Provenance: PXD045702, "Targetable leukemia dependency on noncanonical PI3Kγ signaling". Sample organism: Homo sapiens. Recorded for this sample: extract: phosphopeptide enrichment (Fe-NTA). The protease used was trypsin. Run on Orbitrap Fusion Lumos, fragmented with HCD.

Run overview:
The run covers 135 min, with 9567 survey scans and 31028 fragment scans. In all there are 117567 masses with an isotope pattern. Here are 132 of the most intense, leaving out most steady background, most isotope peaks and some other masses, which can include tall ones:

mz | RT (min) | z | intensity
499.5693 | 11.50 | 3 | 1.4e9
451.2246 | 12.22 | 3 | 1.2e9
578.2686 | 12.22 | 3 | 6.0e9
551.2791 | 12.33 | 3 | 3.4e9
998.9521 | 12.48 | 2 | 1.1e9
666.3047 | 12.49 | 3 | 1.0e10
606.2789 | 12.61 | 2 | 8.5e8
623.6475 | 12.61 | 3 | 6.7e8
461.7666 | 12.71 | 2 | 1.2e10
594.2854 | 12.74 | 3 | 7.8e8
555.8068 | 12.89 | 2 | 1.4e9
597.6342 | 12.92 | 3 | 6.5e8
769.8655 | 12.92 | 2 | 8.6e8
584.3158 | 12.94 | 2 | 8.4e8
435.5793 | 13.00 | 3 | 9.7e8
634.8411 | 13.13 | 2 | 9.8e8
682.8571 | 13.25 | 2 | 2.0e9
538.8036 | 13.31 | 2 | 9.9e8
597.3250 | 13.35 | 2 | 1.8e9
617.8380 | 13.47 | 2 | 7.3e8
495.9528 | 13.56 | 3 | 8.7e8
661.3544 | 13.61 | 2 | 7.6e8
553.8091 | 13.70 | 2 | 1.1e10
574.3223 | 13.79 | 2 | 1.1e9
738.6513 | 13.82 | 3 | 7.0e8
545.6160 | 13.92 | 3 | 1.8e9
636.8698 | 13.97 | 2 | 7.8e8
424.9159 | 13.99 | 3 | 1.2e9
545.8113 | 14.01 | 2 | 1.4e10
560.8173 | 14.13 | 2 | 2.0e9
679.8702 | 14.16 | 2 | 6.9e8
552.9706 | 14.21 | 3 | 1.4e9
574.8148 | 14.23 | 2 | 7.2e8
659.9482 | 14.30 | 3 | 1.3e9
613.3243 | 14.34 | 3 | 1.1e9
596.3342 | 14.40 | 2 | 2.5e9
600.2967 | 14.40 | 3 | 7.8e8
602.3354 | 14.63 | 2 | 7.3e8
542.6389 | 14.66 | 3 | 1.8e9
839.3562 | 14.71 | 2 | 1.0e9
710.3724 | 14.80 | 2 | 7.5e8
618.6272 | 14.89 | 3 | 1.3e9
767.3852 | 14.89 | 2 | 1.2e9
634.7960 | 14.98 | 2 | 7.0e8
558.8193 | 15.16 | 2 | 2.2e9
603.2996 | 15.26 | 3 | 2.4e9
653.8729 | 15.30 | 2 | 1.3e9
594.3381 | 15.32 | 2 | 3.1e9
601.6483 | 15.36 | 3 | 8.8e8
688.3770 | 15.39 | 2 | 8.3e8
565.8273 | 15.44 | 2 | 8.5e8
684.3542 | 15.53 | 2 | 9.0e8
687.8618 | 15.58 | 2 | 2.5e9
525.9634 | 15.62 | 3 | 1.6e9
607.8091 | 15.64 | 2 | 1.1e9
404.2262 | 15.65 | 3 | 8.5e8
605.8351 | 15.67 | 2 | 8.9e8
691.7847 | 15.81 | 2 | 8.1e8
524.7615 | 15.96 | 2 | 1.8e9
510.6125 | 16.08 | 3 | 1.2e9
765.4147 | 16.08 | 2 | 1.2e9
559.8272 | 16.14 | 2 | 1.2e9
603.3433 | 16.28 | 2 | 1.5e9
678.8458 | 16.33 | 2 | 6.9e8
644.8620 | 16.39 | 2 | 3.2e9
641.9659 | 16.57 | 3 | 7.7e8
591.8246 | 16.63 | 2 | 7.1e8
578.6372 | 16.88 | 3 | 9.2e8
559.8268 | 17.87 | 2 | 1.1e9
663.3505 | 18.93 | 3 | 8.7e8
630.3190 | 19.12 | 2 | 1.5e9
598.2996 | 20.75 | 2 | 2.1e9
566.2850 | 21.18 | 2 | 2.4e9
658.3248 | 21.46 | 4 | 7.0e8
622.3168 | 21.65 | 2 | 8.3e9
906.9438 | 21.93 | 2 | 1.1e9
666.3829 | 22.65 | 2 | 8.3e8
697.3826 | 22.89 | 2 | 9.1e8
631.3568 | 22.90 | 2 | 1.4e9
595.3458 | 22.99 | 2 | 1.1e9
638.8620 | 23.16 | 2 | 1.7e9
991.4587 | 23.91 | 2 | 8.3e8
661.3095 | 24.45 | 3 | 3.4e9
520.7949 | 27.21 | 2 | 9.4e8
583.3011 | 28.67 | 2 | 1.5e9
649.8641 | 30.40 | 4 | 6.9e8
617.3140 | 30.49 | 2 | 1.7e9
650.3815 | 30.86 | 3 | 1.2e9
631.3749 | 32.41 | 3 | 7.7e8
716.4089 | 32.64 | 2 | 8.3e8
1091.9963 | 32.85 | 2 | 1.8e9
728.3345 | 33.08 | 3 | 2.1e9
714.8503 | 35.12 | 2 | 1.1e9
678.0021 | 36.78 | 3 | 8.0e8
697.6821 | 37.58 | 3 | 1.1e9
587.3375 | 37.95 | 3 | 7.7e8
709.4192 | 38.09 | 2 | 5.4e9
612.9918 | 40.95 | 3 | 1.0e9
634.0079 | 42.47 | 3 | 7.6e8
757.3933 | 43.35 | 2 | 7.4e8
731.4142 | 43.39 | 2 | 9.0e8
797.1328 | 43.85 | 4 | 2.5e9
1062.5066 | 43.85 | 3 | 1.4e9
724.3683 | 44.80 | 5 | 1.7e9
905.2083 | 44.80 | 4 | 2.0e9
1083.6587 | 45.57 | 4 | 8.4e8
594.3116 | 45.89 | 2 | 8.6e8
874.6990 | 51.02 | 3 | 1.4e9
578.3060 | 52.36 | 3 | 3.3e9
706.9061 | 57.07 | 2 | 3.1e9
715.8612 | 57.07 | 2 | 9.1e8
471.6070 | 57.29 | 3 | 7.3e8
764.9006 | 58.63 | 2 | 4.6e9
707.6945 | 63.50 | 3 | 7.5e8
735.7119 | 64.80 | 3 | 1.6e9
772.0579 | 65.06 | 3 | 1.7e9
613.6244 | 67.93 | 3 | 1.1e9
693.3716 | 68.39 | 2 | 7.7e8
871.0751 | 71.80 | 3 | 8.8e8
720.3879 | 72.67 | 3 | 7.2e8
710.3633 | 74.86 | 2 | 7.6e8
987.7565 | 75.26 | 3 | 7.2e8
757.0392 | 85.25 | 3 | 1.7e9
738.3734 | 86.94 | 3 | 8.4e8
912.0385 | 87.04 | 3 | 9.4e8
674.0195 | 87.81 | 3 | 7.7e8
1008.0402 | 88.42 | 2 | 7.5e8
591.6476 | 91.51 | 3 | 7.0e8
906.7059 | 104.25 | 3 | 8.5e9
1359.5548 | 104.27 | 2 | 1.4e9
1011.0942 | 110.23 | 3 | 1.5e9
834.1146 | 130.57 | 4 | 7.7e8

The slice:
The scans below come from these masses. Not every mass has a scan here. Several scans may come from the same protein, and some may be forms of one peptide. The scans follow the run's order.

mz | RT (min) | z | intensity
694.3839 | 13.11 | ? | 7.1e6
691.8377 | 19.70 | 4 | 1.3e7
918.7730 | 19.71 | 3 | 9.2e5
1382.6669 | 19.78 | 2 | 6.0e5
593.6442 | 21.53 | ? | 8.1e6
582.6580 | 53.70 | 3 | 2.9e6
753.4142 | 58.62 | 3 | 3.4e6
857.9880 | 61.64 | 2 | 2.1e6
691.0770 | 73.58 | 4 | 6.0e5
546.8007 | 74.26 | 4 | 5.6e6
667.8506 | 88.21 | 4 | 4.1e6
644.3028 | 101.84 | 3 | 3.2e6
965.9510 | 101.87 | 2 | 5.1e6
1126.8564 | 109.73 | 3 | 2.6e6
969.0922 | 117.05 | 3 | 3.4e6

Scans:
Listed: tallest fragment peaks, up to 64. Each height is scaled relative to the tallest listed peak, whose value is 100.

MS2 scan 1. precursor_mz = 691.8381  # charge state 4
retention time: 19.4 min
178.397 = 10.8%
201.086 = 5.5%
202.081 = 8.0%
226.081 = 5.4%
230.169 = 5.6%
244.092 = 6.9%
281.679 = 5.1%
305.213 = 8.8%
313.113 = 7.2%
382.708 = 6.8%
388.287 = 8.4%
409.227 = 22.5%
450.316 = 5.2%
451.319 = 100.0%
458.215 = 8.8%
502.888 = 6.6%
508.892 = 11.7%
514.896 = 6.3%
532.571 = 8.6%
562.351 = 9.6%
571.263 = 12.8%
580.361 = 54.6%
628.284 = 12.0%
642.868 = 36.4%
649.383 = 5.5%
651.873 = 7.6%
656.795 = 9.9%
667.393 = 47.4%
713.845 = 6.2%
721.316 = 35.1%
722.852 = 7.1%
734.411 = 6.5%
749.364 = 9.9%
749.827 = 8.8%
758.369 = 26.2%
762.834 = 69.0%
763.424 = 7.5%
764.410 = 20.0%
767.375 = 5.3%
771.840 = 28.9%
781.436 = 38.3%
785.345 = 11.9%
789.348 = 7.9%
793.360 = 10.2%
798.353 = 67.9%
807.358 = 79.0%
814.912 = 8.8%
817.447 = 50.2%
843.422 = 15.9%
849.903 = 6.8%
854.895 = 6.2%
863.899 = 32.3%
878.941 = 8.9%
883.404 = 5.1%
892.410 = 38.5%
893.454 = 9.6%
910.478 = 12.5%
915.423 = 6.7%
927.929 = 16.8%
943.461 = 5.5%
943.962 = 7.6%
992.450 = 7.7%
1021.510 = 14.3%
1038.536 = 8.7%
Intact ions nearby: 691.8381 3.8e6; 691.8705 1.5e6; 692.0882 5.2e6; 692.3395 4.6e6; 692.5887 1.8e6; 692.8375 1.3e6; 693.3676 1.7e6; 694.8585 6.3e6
Assigned peaks: internal-AE = 201.086 | internal-NS = 202.081 | internal-EN-18 = 226.081 | internal-EN = 244.092 | y2-18^2 = 281.679 | cleaved tag = 305.213 | y4-17^2 = 382.708 | b5-98^2 = 409.227 | y1 = 451.319 | b5^2 = 458.215 | y2-18 = 562.351 | b7^2 = 571.263 | y2 = 580.361 | b8^2 = 628.284 | y3-18 = 649.383 | b9^2 = 656.795 | y3 = 667.393 | b10^2 = 721.316 | b11-98^2 = 722.852 | b4 = 734.411 | b12-98^2 = 758.369 | b11-18^2 = 762.834 | y4-18 = 763.424 | y4-17 = 764.410 | b11^2 = 771.840 | y4 = 781.436 | b12-18^2 = 798.353 | b12^2 = 807.358 | b13-98^2 = 814.912 | b5-98 = 817.447 | b14-98^2 = 843.422 | b13-18^2 = 854.895 | b13^2 = 863.899 | b15-98^2 = 878.941 | b14-18^2 = 883.404 | b14^2 = 892.410 | y5-17 = 893.454 | y5 = 910.478 | b5 = 915.423 | b15^2 = 927.929 | b16-98^2 = 943.461 | b16-98^2+i = 943.962 | b16^2 = 992.450 | y7-17 = 1021.510 | y7 = 1038.536
Match: [+304.2071]-TGRDT[+79.9663]PENGETAIGAENSEK[+304.2071] - fairly confident; alternatively [+304.2071]-T[+79.9663]GRDTPENGETAIGAENSEK[+304.2071] - doubtful
Localization is not certain.
From: Formin-binding protein 4 (FNBP4, Q8N3X1)

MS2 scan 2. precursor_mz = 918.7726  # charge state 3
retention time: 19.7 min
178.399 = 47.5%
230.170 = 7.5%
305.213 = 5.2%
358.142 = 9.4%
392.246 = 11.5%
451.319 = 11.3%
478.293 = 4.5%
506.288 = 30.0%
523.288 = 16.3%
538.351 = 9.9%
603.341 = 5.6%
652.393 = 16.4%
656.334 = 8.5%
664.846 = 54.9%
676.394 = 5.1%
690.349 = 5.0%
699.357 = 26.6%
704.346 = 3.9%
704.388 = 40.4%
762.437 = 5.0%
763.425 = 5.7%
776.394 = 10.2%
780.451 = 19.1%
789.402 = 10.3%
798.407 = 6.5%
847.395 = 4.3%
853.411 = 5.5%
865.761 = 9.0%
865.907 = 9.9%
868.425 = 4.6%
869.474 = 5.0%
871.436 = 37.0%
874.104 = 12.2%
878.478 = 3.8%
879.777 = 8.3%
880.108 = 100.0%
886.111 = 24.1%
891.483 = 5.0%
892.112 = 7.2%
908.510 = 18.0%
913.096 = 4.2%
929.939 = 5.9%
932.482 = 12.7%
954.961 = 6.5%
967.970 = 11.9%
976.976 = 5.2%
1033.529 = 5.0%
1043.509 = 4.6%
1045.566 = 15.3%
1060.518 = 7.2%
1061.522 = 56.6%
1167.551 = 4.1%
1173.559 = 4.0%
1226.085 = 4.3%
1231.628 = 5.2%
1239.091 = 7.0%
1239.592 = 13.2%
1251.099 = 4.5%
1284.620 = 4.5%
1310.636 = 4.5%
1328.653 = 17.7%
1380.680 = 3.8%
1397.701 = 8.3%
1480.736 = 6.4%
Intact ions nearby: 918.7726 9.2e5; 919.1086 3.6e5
Assigned peaks: cleaved tag = 305.213 | internal-PME = 358.142 | b1 = 392.246 | y1 = 451.319 | a2 = 478.293 | b2 = 506.288 | y6^2 = 523.288 | y2 = 538.351 | b3 = 603.341 | y3 = 652.393 | y9-17^2 = 656.334 | y9^2 = 664.846 | a4 = 676.394 | y10-98^2 = 699.357 | b4 = 704.388 | y4-18 = 762.437 | y4-17 = 763.425 | y4 = 780.451 | y12-98^2 = 798.407 | y12^2 = 847.395 | p-98^3 = 886.111 | y5-17 = 891.483 | y5 = 908.510 | p-17^3 = 913.096 | b6 = 932.482 | y15-98^2 = 976.976 | a7 = 1033.529 | b7-18 = 1043.509 | y6 = 1045.566 | b7 = 1061.522 | y8 = 1231.628 | b10-98 = 1328.653 | y10-98 = 1397.701
Match: [+304.2071]-SNPTPMEPTS[+79.9663]PGEHQQNSK[+304.2071] - confident
From: Protein FAM193A (FAM193A, P78312)

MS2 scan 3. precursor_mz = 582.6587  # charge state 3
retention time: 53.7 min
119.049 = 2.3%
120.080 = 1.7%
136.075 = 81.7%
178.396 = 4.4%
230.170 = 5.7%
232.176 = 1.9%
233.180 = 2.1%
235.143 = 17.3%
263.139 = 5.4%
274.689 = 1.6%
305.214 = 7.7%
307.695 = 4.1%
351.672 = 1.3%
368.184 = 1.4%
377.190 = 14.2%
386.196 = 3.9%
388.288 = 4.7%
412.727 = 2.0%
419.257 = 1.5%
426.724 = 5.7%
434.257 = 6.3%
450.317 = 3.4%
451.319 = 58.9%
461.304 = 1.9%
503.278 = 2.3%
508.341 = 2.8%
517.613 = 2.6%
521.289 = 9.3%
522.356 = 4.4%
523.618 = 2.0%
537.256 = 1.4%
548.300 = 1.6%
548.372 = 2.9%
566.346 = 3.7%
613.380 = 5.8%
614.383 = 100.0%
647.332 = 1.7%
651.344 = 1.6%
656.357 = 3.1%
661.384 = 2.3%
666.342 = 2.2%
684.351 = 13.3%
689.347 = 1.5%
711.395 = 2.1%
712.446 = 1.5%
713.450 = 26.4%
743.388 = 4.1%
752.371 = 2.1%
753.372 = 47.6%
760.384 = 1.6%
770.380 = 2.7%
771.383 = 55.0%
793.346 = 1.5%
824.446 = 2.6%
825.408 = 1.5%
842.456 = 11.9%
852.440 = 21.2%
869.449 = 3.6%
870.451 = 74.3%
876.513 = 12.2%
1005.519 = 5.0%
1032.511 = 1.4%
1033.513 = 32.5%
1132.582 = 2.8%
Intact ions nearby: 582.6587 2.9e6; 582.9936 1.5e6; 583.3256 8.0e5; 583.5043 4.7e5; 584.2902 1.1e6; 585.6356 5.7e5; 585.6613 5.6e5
Assigned peaks: immonium Y = 136.075 | internal-VY-28 = 235.143 | internal-VY = 263.139 | cleaved tag = 305.214 | y2^2 = 307.695 | b1 = 434.257 | y1 = 451.319 | b2-18 = 503.278 | b2 = 521.289 | y2 = 614.383 | a3 = 656.357 | b3-18 = 666.342 | b3 = 684.351 | y3 = 713.450 | a4 = 743.388 | b4-18 = 753.372 | b4 = 771.383 | a5 = 842.456 | b5-18 = 852.440 | b5 = 870.451 | y4 = 876.513 | a6 = 1005.519 | b6 = 1033.513 | b7 = 1132.582
Match: [+304.2071]-ESYSVYVYK[+304.2071] - confident
From: Histone H2B type 1-D (H2BC5, P58876) (or a close relative)

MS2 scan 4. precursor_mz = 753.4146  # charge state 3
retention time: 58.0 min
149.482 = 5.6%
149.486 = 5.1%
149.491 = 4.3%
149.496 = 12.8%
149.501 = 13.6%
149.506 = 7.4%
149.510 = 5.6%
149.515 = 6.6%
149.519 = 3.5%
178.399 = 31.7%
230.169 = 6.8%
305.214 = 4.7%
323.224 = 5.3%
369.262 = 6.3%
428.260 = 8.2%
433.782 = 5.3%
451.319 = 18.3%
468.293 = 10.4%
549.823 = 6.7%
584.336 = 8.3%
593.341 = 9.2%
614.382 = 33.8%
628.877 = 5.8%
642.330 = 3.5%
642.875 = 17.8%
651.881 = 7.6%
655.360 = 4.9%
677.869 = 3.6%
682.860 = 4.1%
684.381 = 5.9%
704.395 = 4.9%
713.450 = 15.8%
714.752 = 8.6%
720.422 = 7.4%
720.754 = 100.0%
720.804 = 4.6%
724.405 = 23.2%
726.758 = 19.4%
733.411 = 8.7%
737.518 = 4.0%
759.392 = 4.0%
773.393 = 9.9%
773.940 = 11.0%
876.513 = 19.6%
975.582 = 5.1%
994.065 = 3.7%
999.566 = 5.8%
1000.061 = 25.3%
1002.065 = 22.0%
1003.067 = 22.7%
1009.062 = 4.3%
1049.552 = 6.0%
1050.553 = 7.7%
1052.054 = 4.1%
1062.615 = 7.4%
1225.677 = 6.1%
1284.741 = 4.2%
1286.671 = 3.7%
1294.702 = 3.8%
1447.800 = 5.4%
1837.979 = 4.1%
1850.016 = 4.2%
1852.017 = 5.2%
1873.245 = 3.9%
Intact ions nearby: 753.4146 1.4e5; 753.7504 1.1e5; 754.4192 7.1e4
Against scan 3, the neutral mass is about 512.27 Da heavier. Recurring here: that scan's y1, y2, y3 and y4.
Assigned peaks: cleaved tag = 305.214 | b1^2 = 369.262 | b2^2 = 433.782 | y1 = 451.319 | b3-98^2 = 468.293 | b4-98^2 = 549.823 | b5-98^2 = 593.341 | y2 = 614.382 | b5^2 = 642.330 | b6-98^2 = 642.875 | b6-18^2 = 682.860 | y3 = 713.450 | p-98^3 = 720.754 | b7-98^2 = 724.405 | b1 = 737.518 | b7^2 = 773.393 | b8-98^2 = 773.940 | y4 = 876.513 | y5 = 975.582 | y6 = 1062.615 | y7 = 1225.677 | b6-98 = 1284.741 | y8-98 = 1294.702 | b7-98 = 1447.800
Match: [+304.2071]-K[+304.2071]ES[+79.9663]YSVYVYK[+304.2071] - confident
From: Histone H2B type 1-D (H2BC5, P58876) (or a close relative)

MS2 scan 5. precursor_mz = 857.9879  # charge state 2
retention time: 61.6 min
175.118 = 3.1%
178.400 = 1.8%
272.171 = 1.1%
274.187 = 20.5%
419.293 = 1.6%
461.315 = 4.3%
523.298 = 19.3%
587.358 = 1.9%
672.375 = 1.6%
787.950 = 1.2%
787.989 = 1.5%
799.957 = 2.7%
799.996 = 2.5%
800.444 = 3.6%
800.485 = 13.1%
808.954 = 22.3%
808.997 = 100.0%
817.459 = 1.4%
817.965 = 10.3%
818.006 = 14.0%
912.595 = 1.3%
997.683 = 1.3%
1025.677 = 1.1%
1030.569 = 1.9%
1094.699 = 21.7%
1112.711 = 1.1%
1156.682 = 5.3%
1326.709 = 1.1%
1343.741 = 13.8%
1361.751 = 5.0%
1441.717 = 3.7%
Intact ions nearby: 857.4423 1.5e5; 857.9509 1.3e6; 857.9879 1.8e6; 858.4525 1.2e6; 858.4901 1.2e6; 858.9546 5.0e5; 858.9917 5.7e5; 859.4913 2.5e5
Assigned peaks: y1 = 175.118 | y2 = 272.171 | b1 = 461.315 | y5 = 523.298 | p-98^2 = 808.997 | b5 = 912.595 | a6 = 997.683 | b6 = 1025.677 | b7-98 = 1094.699 | y11-98 = 1156.682
Match: [+304.2071]-RPILQLS[+79.9663]PPGPR - confident
From: Formin-binding protein 4 (FNBP4, Q8N3X1)

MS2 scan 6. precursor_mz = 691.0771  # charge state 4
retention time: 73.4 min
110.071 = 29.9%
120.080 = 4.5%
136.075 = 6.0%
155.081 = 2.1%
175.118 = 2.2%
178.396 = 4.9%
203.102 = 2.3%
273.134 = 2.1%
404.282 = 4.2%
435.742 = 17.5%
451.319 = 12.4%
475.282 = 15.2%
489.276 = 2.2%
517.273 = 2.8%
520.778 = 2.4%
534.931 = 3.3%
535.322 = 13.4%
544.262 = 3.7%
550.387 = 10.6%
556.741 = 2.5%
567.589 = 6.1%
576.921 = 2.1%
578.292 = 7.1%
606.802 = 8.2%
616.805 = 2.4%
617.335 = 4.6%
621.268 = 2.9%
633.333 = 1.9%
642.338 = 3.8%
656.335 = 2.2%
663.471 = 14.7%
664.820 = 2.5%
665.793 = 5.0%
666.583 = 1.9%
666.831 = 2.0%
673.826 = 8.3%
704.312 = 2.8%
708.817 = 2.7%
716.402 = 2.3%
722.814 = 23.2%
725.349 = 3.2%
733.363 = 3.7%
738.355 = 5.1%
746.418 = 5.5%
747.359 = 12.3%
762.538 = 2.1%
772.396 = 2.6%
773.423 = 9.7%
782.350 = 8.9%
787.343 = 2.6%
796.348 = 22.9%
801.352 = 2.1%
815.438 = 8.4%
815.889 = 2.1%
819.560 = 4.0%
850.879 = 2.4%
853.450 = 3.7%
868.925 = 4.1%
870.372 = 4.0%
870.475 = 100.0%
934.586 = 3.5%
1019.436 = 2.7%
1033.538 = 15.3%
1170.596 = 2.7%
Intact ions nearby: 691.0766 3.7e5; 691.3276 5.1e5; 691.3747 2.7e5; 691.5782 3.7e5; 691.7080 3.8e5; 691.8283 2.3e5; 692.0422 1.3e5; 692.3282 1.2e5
Assigned peaks: immonium H = 110.071 | immonium F = 120.080 | immonium Y = 136.075 | internal-PG = 155.081 | y1 = 175.118 | y8^2 = 435.742 | b2-98 = 475.282 | y4 = 489.276 | y9^2 = 517.273 | b7^2 = 556.741 | b12^3 = 576.921 | b9-98^2 = 616.805 | y5 = 617.335 | b8-18^2 = 621.268 | b9^2 = 665.793 | p-98^4 = 666.583 | p-98^4+i = 666.831 | b10-98^2 = 673.826 | y6 = 716.402 | b10^2 = 722.814 | b11-98^2 = 747.359 | y7 = 773.423 | b11-18^2 = 787.343 | b11^2 = 796.348 | b4 = 801.352 | b12-98^2 = 815.889 | y8-17 = 853.450 | y15^2 = 868.925 | b5-18 = 870.372 | y8 = 870.475 | y9 = 1033.538 | y10 = 1170.596
Match: [+304.2071]-TS[+79.9663]PMSHSFANFHYPGVQNLSR - leaning; alternatively [+304.2071]-T[+79.9663]SPMSHSFANFHYPGVQNLSR - doubtful
Localization is not certain.
From: WD repeat-containing protein 47 (WDR47, O94967)

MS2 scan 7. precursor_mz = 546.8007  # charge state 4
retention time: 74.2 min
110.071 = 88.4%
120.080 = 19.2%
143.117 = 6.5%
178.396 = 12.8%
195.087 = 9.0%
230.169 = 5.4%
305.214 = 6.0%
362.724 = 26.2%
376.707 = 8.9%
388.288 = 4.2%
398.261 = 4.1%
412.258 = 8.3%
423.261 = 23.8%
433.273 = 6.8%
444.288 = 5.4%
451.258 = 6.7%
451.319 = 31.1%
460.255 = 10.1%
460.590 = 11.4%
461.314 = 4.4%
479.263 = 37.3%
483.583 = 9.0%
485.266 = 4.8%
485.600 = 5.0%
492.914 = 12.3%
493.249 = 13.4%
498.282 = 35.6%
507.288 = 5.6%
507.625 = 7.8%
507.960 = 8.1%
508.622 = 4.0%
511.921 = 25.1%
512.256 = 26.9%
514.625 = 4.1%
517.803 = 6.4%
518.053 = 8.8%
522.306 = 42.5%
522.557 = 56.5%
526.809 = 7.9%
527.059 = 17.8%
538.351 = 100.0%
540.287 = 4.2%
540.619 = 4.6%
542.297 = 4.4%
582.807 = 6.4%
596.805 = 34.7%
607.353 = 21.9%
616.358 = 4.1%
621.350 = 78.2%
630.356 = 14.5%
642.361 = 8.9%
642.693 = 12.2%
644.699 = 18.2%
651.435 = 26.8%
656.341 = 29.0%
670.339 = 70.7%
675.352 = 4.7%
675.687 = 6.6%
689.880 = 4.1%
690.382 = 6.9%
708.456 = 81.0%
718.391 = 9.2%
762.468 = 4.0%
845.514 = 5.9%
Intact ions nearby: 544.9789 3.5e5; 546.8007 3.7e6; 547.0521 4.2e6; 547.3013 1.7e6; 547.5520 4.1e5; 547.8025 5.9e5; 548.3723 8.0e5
Assigned peaks: immonium H = 110.071 | immonium F = 120.080 | internal-HG = 195.087 | cleaved tag = 305.214 | b4-98^2 = 362.724 | b5-98^2 = 412.258 | y5^2 = 423.261 | y1 = 451.319 | b1 = 461.314 | b10^3 = 492.914 | b10^3+i = 493.249 | b7-98^2 = 498.282 | b11^3 = 511.921 | b11^3+i = 512.256 | p-98^4 = 522.306 | p-98^4+i = 522.557 | y2 = 538.351 | p-18^4 = 542.297 | b8^2 = 596.805 | b9-98^2 = 621.350 | y3 = 651.435 | b9^2 = 670.339 | b10-98^2 = 689.880 | y4 = 708.456 | b11-98^2 = 718.391 | y5 = 845.514
Match: [+304.2071]-RPPS[+79.9663]VGDVFHGISK[+304.2071] - confident
From: Protein FAM193A (FAM193A, P78312)

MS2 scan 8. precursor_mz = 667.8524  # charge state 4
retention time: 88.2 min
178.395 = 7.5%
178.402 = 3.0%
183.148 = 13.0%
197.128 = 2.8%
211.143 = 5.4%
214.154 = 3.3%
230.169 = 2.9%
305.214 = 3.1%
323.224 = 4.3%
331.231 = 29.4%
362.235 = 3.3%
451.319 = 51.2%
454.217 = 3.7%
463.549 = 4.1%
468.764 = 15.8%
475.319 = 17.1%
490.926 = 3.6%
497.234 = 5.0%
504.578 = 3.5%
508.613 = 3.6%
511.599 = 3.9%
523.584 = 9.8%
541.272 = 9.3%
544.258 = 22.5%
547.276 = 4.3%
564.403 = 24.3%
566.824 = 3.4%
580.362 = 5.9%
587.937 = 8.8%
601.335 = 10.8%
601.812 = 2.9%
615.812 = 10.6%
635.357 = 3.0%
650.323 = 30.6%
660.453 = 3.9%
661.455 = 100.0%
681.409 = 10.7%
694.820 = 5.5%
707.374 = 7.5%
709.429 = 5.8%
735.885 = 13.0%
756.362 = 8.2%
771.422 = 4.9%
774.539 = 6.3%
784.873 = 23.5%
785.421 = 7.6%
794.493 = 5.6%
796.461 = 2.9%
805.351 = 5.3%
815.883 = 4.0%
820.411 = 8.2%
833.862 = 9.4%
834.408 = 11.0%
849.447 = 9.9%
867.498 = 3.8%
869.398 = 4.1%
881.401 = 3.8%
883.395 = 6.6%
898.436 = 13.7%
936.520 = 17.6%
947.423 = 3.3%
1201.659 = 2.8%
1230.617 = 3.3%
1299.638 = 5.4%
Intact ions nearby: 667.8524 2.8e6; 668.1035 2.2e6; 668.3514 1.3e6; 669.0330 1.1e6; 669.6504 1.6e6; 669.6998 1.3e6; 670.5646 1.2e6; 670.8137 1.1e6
Assigned peaks: internal-IP-28 = 183.148 | internal-PV = 197.128 | internal-IP = 211.143 | cleaved tag = 305.214 | y3^2 = 331.231 | b1 = 362.235 | y1 = 451.319 | b7-98^2 = 468.764 | b2 = 475.319 | internal-PDGVQ = 497.234 | y2 = 564.403 | b9-98^2 = 566.824 | b9^2 = 615.812 | b10-98^2 = 650.323 | y3 = 661.455 | b4 = 709.429 | b12-98^2 = 756.362 | y4 = 774.539 | b13-98^2 = 784.873 | b5 = 796.461 | b12^2 = 805.351 | b13^2 = 833.862 | b14-98^2 = 834.408 | b6 = 867.498 | b14^2 = 883.395 | b15-98^2 = 898.436 | b7-98 = 936.520 | b15^2 = 947.423 | b9 = 1230.617 | b10-98 = 1299.638
Match: [+304.2071]-GIPHSAS[+79.9663]PVS[+79.9663]PDGVQIPLK[+304.2071] with an M+1 precursor - confident
From: Inactive rhomboid protein 2 (RHBDF2, Q6PJF5)

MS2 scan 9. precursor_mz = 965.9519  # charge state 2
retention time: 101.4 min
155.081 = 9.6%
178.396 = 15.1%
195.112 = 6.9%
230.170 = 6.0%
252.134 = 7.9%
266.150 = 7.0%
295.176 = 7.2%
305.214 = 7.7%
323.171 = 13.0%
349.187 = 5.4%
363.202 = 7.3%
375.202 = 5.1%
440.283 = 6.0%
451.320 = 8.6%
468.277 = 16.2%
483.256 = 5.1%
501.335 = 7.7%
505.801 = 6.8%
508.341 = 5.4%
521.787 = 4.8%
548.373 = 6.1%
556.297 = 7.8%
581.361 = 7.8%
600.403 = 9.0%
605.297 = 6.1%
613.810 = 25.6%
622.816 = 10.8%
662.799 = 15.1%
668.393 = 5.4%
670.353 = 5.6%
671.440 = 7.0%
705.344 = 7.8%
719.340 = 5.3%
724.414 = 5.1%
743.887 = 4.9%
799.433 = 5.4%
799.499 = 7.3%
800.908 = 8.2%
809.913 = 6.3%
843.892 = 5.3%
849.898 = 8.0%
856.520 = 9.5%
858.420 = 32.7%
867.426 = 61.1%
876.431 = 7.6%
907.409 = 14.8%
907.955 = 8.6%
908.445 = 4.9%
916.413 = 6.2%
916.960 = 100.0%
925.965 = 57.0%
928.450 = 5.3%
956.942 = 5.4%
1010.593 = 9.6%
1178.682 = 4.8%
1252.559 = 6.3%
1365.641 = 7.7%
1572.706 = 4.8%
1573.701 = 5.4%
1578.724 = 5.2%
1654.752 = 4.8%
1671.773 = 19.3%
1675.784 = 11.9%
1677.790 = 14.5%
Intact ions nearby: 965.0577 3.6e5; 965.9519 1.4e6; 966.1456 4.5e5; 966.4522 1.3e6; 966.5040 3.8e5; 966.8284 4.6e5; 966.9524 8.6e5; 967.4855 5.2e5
Assigned peaks: cleaved tag = 305.214 | internal-IFN = 375.202 | a1 = 440.283 | b1 = 468.277 | b6^2 = 521.787 | b7-98^2 = 556.297 | b2 = 581.361 | b8-98^2 = 613.810 | b8^2 = 662.799 | b3 = 668.393 | b9-98^2 = 670.353 | b9^2 = 719.340 | b10-98^2 = 743.887 | b4 = 799.433 | b11-98^2 = 800.908 | b11^2 = 849.898 | b12-98^2 = 858.420 | b12^2 = 907.409 | p-98^2 = 916.960 | p-18^2 = 956.942 | y11-98 = 1252.559 | y12-98 = 1365.641
Match: [+304.2071]-YLSMSRS[+79.9663]DIFNDV - fairly confident; alternatively [+304.2071]-YLSMS[+79.9663]RSDIFNDV - doubtful
Localization is not certain.
From: G-protein coupled receptor-associated protein LMBRD2 (LMBRD2, Q68DH5)

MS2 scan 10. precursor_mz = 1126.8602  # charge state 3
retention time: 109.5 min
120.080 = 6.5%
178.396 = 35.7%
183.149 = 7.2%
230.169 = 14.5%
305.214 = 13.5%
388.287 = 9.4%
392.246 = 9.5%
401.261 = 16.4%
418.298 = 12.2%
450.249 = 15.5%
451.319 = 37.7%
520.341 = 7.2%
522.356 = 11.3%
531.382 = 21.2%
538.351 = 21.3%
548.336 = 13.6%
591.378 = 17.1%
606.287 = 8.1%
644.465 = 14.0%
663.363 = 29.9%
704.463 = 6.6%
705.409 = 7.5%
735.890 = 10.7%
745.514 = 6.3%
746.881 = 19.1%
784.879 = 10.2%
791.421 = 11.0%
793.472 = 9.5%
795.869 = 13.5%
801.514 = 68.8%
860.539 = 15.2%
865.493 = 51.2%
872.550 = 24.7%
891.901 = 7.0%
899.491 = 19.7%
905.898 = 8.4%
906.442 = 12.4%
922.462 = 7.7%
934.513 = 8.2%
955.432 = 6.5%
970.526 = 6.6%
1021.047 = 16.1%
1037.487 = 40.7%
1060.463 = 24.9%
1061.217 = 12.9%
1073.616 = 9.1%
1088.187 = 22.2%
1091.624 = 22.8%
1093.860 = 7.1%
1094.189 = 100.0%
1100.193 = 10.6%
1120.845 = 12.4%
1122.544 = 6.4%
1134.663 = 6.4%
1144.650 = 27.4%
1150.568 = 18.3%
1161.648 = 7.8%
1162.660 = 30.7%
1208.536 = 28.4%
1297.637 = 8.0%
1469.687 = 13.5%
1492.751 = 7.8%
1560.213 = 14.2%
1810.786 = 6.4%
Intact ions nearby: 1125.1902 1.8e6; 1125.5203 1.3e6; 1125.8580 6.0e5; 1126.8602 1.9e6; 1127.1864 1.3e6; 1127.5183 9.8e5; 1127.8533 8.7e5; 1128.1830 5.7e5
Assigned peaks: immonium F = 120.080 | cleaved tag = 305.214 | y5-98^2 = 401.261 | b1 = 418.298 | y5^2 = 450.249 | y1 = 451.319 | y2 = 522.356 | b2 = 531.382 | y3-98 = 591.378 | b3 = 644.465 | y4-98 = 704.463 | b4 = 745.514 | y5-98 = 801.514 | b5 = 860.539 | y6-98 = 872.550 | y5 = 899.491 | y6 = 970.526 | b8-18 = 1073.616 | b8 = 1091.624 | p-98^3 = 1093.860 | p-98^3+i = 1094.189 | p-17^3 = 1120.845 | a9 = 1134.663 | b9-18 = 1144.650 | b9 = 1162.660
Match: [+304.2071]-LILTDSGSAPTFC[+57.0215]S[+79.9663]DDEDVAPLS[+79.9663]AK[+304.2071] with an M+1 precursor - leaning; alternatively [+304.2071]-LILTDSGSAPT[+79.9663]FC[+57.0215]SDDEDVAPLS[+79.9663]AK[+304.2071] with an M+1 precursor - doubtful
Localization is not certain.
From: Protein FAM193A (FAM193A, P78312)

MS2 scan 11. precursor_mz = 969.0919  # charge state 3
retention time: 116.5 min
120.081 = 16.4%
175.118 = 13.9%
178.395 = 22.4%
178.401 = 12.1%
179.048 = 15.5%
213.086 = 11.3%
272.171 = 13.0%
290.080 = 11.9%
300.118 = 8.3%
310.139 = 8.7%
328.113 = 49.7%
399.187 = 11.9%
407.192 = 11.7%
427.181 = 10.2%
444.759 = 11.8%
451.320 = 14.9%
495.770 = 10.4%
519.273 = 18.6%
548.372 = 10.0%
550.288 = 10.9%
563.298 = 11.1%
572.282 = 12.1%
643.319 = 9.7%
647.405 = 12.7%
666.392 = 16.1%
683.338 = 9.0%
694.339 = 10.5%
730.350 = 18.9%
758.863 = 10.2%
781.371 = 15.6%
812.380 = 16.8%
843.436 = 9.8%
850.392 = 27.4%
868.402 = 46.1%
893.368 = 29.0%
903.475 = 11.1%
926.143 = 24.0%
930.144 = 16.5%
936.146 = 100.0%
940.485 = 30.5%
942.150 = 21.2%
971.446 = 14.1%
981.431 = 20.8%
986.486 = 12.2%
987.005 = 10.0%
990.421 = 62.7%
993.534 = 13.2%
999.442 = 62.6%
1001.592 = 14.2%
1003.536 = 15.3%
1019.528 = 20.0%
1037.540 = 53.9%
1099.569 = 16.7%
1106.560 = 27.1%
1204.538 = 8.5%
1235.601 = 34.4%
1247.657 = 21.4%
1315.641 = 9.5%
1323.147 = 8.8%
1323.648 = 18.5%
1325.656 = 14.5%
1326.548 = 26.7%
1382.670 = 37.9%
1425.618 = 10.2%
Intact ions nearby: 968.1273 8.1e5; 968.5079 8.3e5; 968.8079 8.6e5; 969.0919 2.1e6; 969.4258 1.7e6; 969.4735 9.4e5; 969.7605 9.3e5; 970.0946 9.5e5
Assigned peaks: immonium F = 120.081 | y1 = 175.118 | internal-PD = 213.086 | internal-PDD = 328.113 | internal-PDDV = 427.181 | y9^2 = 519.273 | b2 = 563.298 | y4 = 572.282 | y5 = 643.319 | b3 = 694.339 | y6 = 730.350 | b4 = 781.371 | y7 = 843.436 | b5-18 = 850.392 | b5 = 868.402 | y8 = 940.485 | a6 = 971.446 | b6-18 = 981.431 | b6 = 999.442 | y9-18 = 1019.528 | y9 = 1037.540 | y10-98 = 1106.560 | y10 = 1204.538 | y11-98 = 1235.601 | b9 = 1326.548 | y12-98 = 1382.670 | b10 = 1425.618
Match: [+304.2071]-EEMSSMPDDVFES[+79.9663]PPLSASYFR - confident
From: Inactive rhomboid protein 2 (RHBDF2, Q6PJF5)

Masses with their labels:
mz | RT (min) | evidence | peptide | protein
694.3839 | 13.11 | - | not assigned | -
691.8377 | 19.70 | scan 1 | [+304.2071]-TGRDT[+79.9663]PENGETAIGAENSEK[+304.2071] (site uncertain) | FNBP4
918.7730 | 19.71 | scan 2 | [+304.2071]-SNPTPMEPTS[+79.9663]PGEHQQNSK[+304.2071] | FAM193A
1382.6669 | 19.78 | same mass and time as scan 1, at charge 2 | [+304.2071]-TGRDT[+79.9663]PENGETAIGAENSEK[+304.2071] (site uncertain) | FNBP4
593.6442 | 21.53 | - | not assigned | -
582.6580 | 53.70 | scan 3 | [+304.2071]-ESYSVYVYK[+304.2071] | H2BC5 (or a close relative)
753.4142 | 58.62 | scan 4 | [+304.2071]-K[+304.2071]ES[+79.9663]YSVYVYK[+304.2071] | H2BC5 (or a close relative)
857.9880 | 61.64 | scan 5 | [+304.2071]-RPILQLS[+79.9663]PPGPR | FNBP4
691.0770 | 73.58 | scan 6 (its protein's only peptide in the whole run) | [+304.2071]-TS[+79.9663]PMSHSFANFHYPGVQNLSR (site uncertain) | WDR47 (rests on one peptide)
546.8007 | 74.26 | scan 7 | [+304.2071]-RPPS[+79.9663]VGDVFHGISK[+304.2071] | FAM193A
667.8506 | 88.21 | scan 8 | [+304.2071]-GIPHSAS[+79.9663]PVS[+79.9663]PDGVQIPLK[+304.2071] with an M+1 precursor | RHBDF2
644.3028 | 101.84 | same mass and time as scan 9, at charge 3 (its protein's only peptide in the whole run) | [+304.2071]-YLSMSRS[+79.9663]DIFNDV (site uncertain) | LMBRD2 (rests on one peptide)
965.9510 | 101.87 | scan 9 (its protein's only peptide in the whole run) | [+304.2071]-YLSMSRS[+79.9663]DIFNDV (site uncertain) | LMBRD2 (rests on one peptide)
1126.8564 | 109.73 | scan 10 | [+304.2071]-LILTDSGSAPTFC[+57.0215]S[+79.9663]DDEDVAPLS[+79.9663]AK[+304.2071] with an M+1 precursor (site uncertain) | FAM193A
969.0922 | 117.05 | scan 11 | [+304.2071]-EEMSSMPDDVFES[+79.9663]PPLSASYFR | RHBDF2

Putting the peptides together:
- Scans 1 and 5: 2 peptides of Formin-binding protein 4 (FNBP4, Q8N3X1). These scans cover residues 12-23 and 475-494 of its 1017 residues.
- Scans 2, 7 and 10: 3 peptides of Protein FAM193A (FAM193A, P78312). These scans cover residues 280-304, 639-652 and 1120-1138 of its 1265 residues.
- Scans 3 and 4: 2 peptides of Histone H2B type 1-D (H2BC5, P58876). These scans cover residues 35-44 of its 126 residues. Each could also come from a close relative.
- Scans 8 and 11: 2 peptides of Inactive rhomboid protein 2 (RHBDF2, Q6PJF5). These scans cover residues 297-337 of its 856 residues.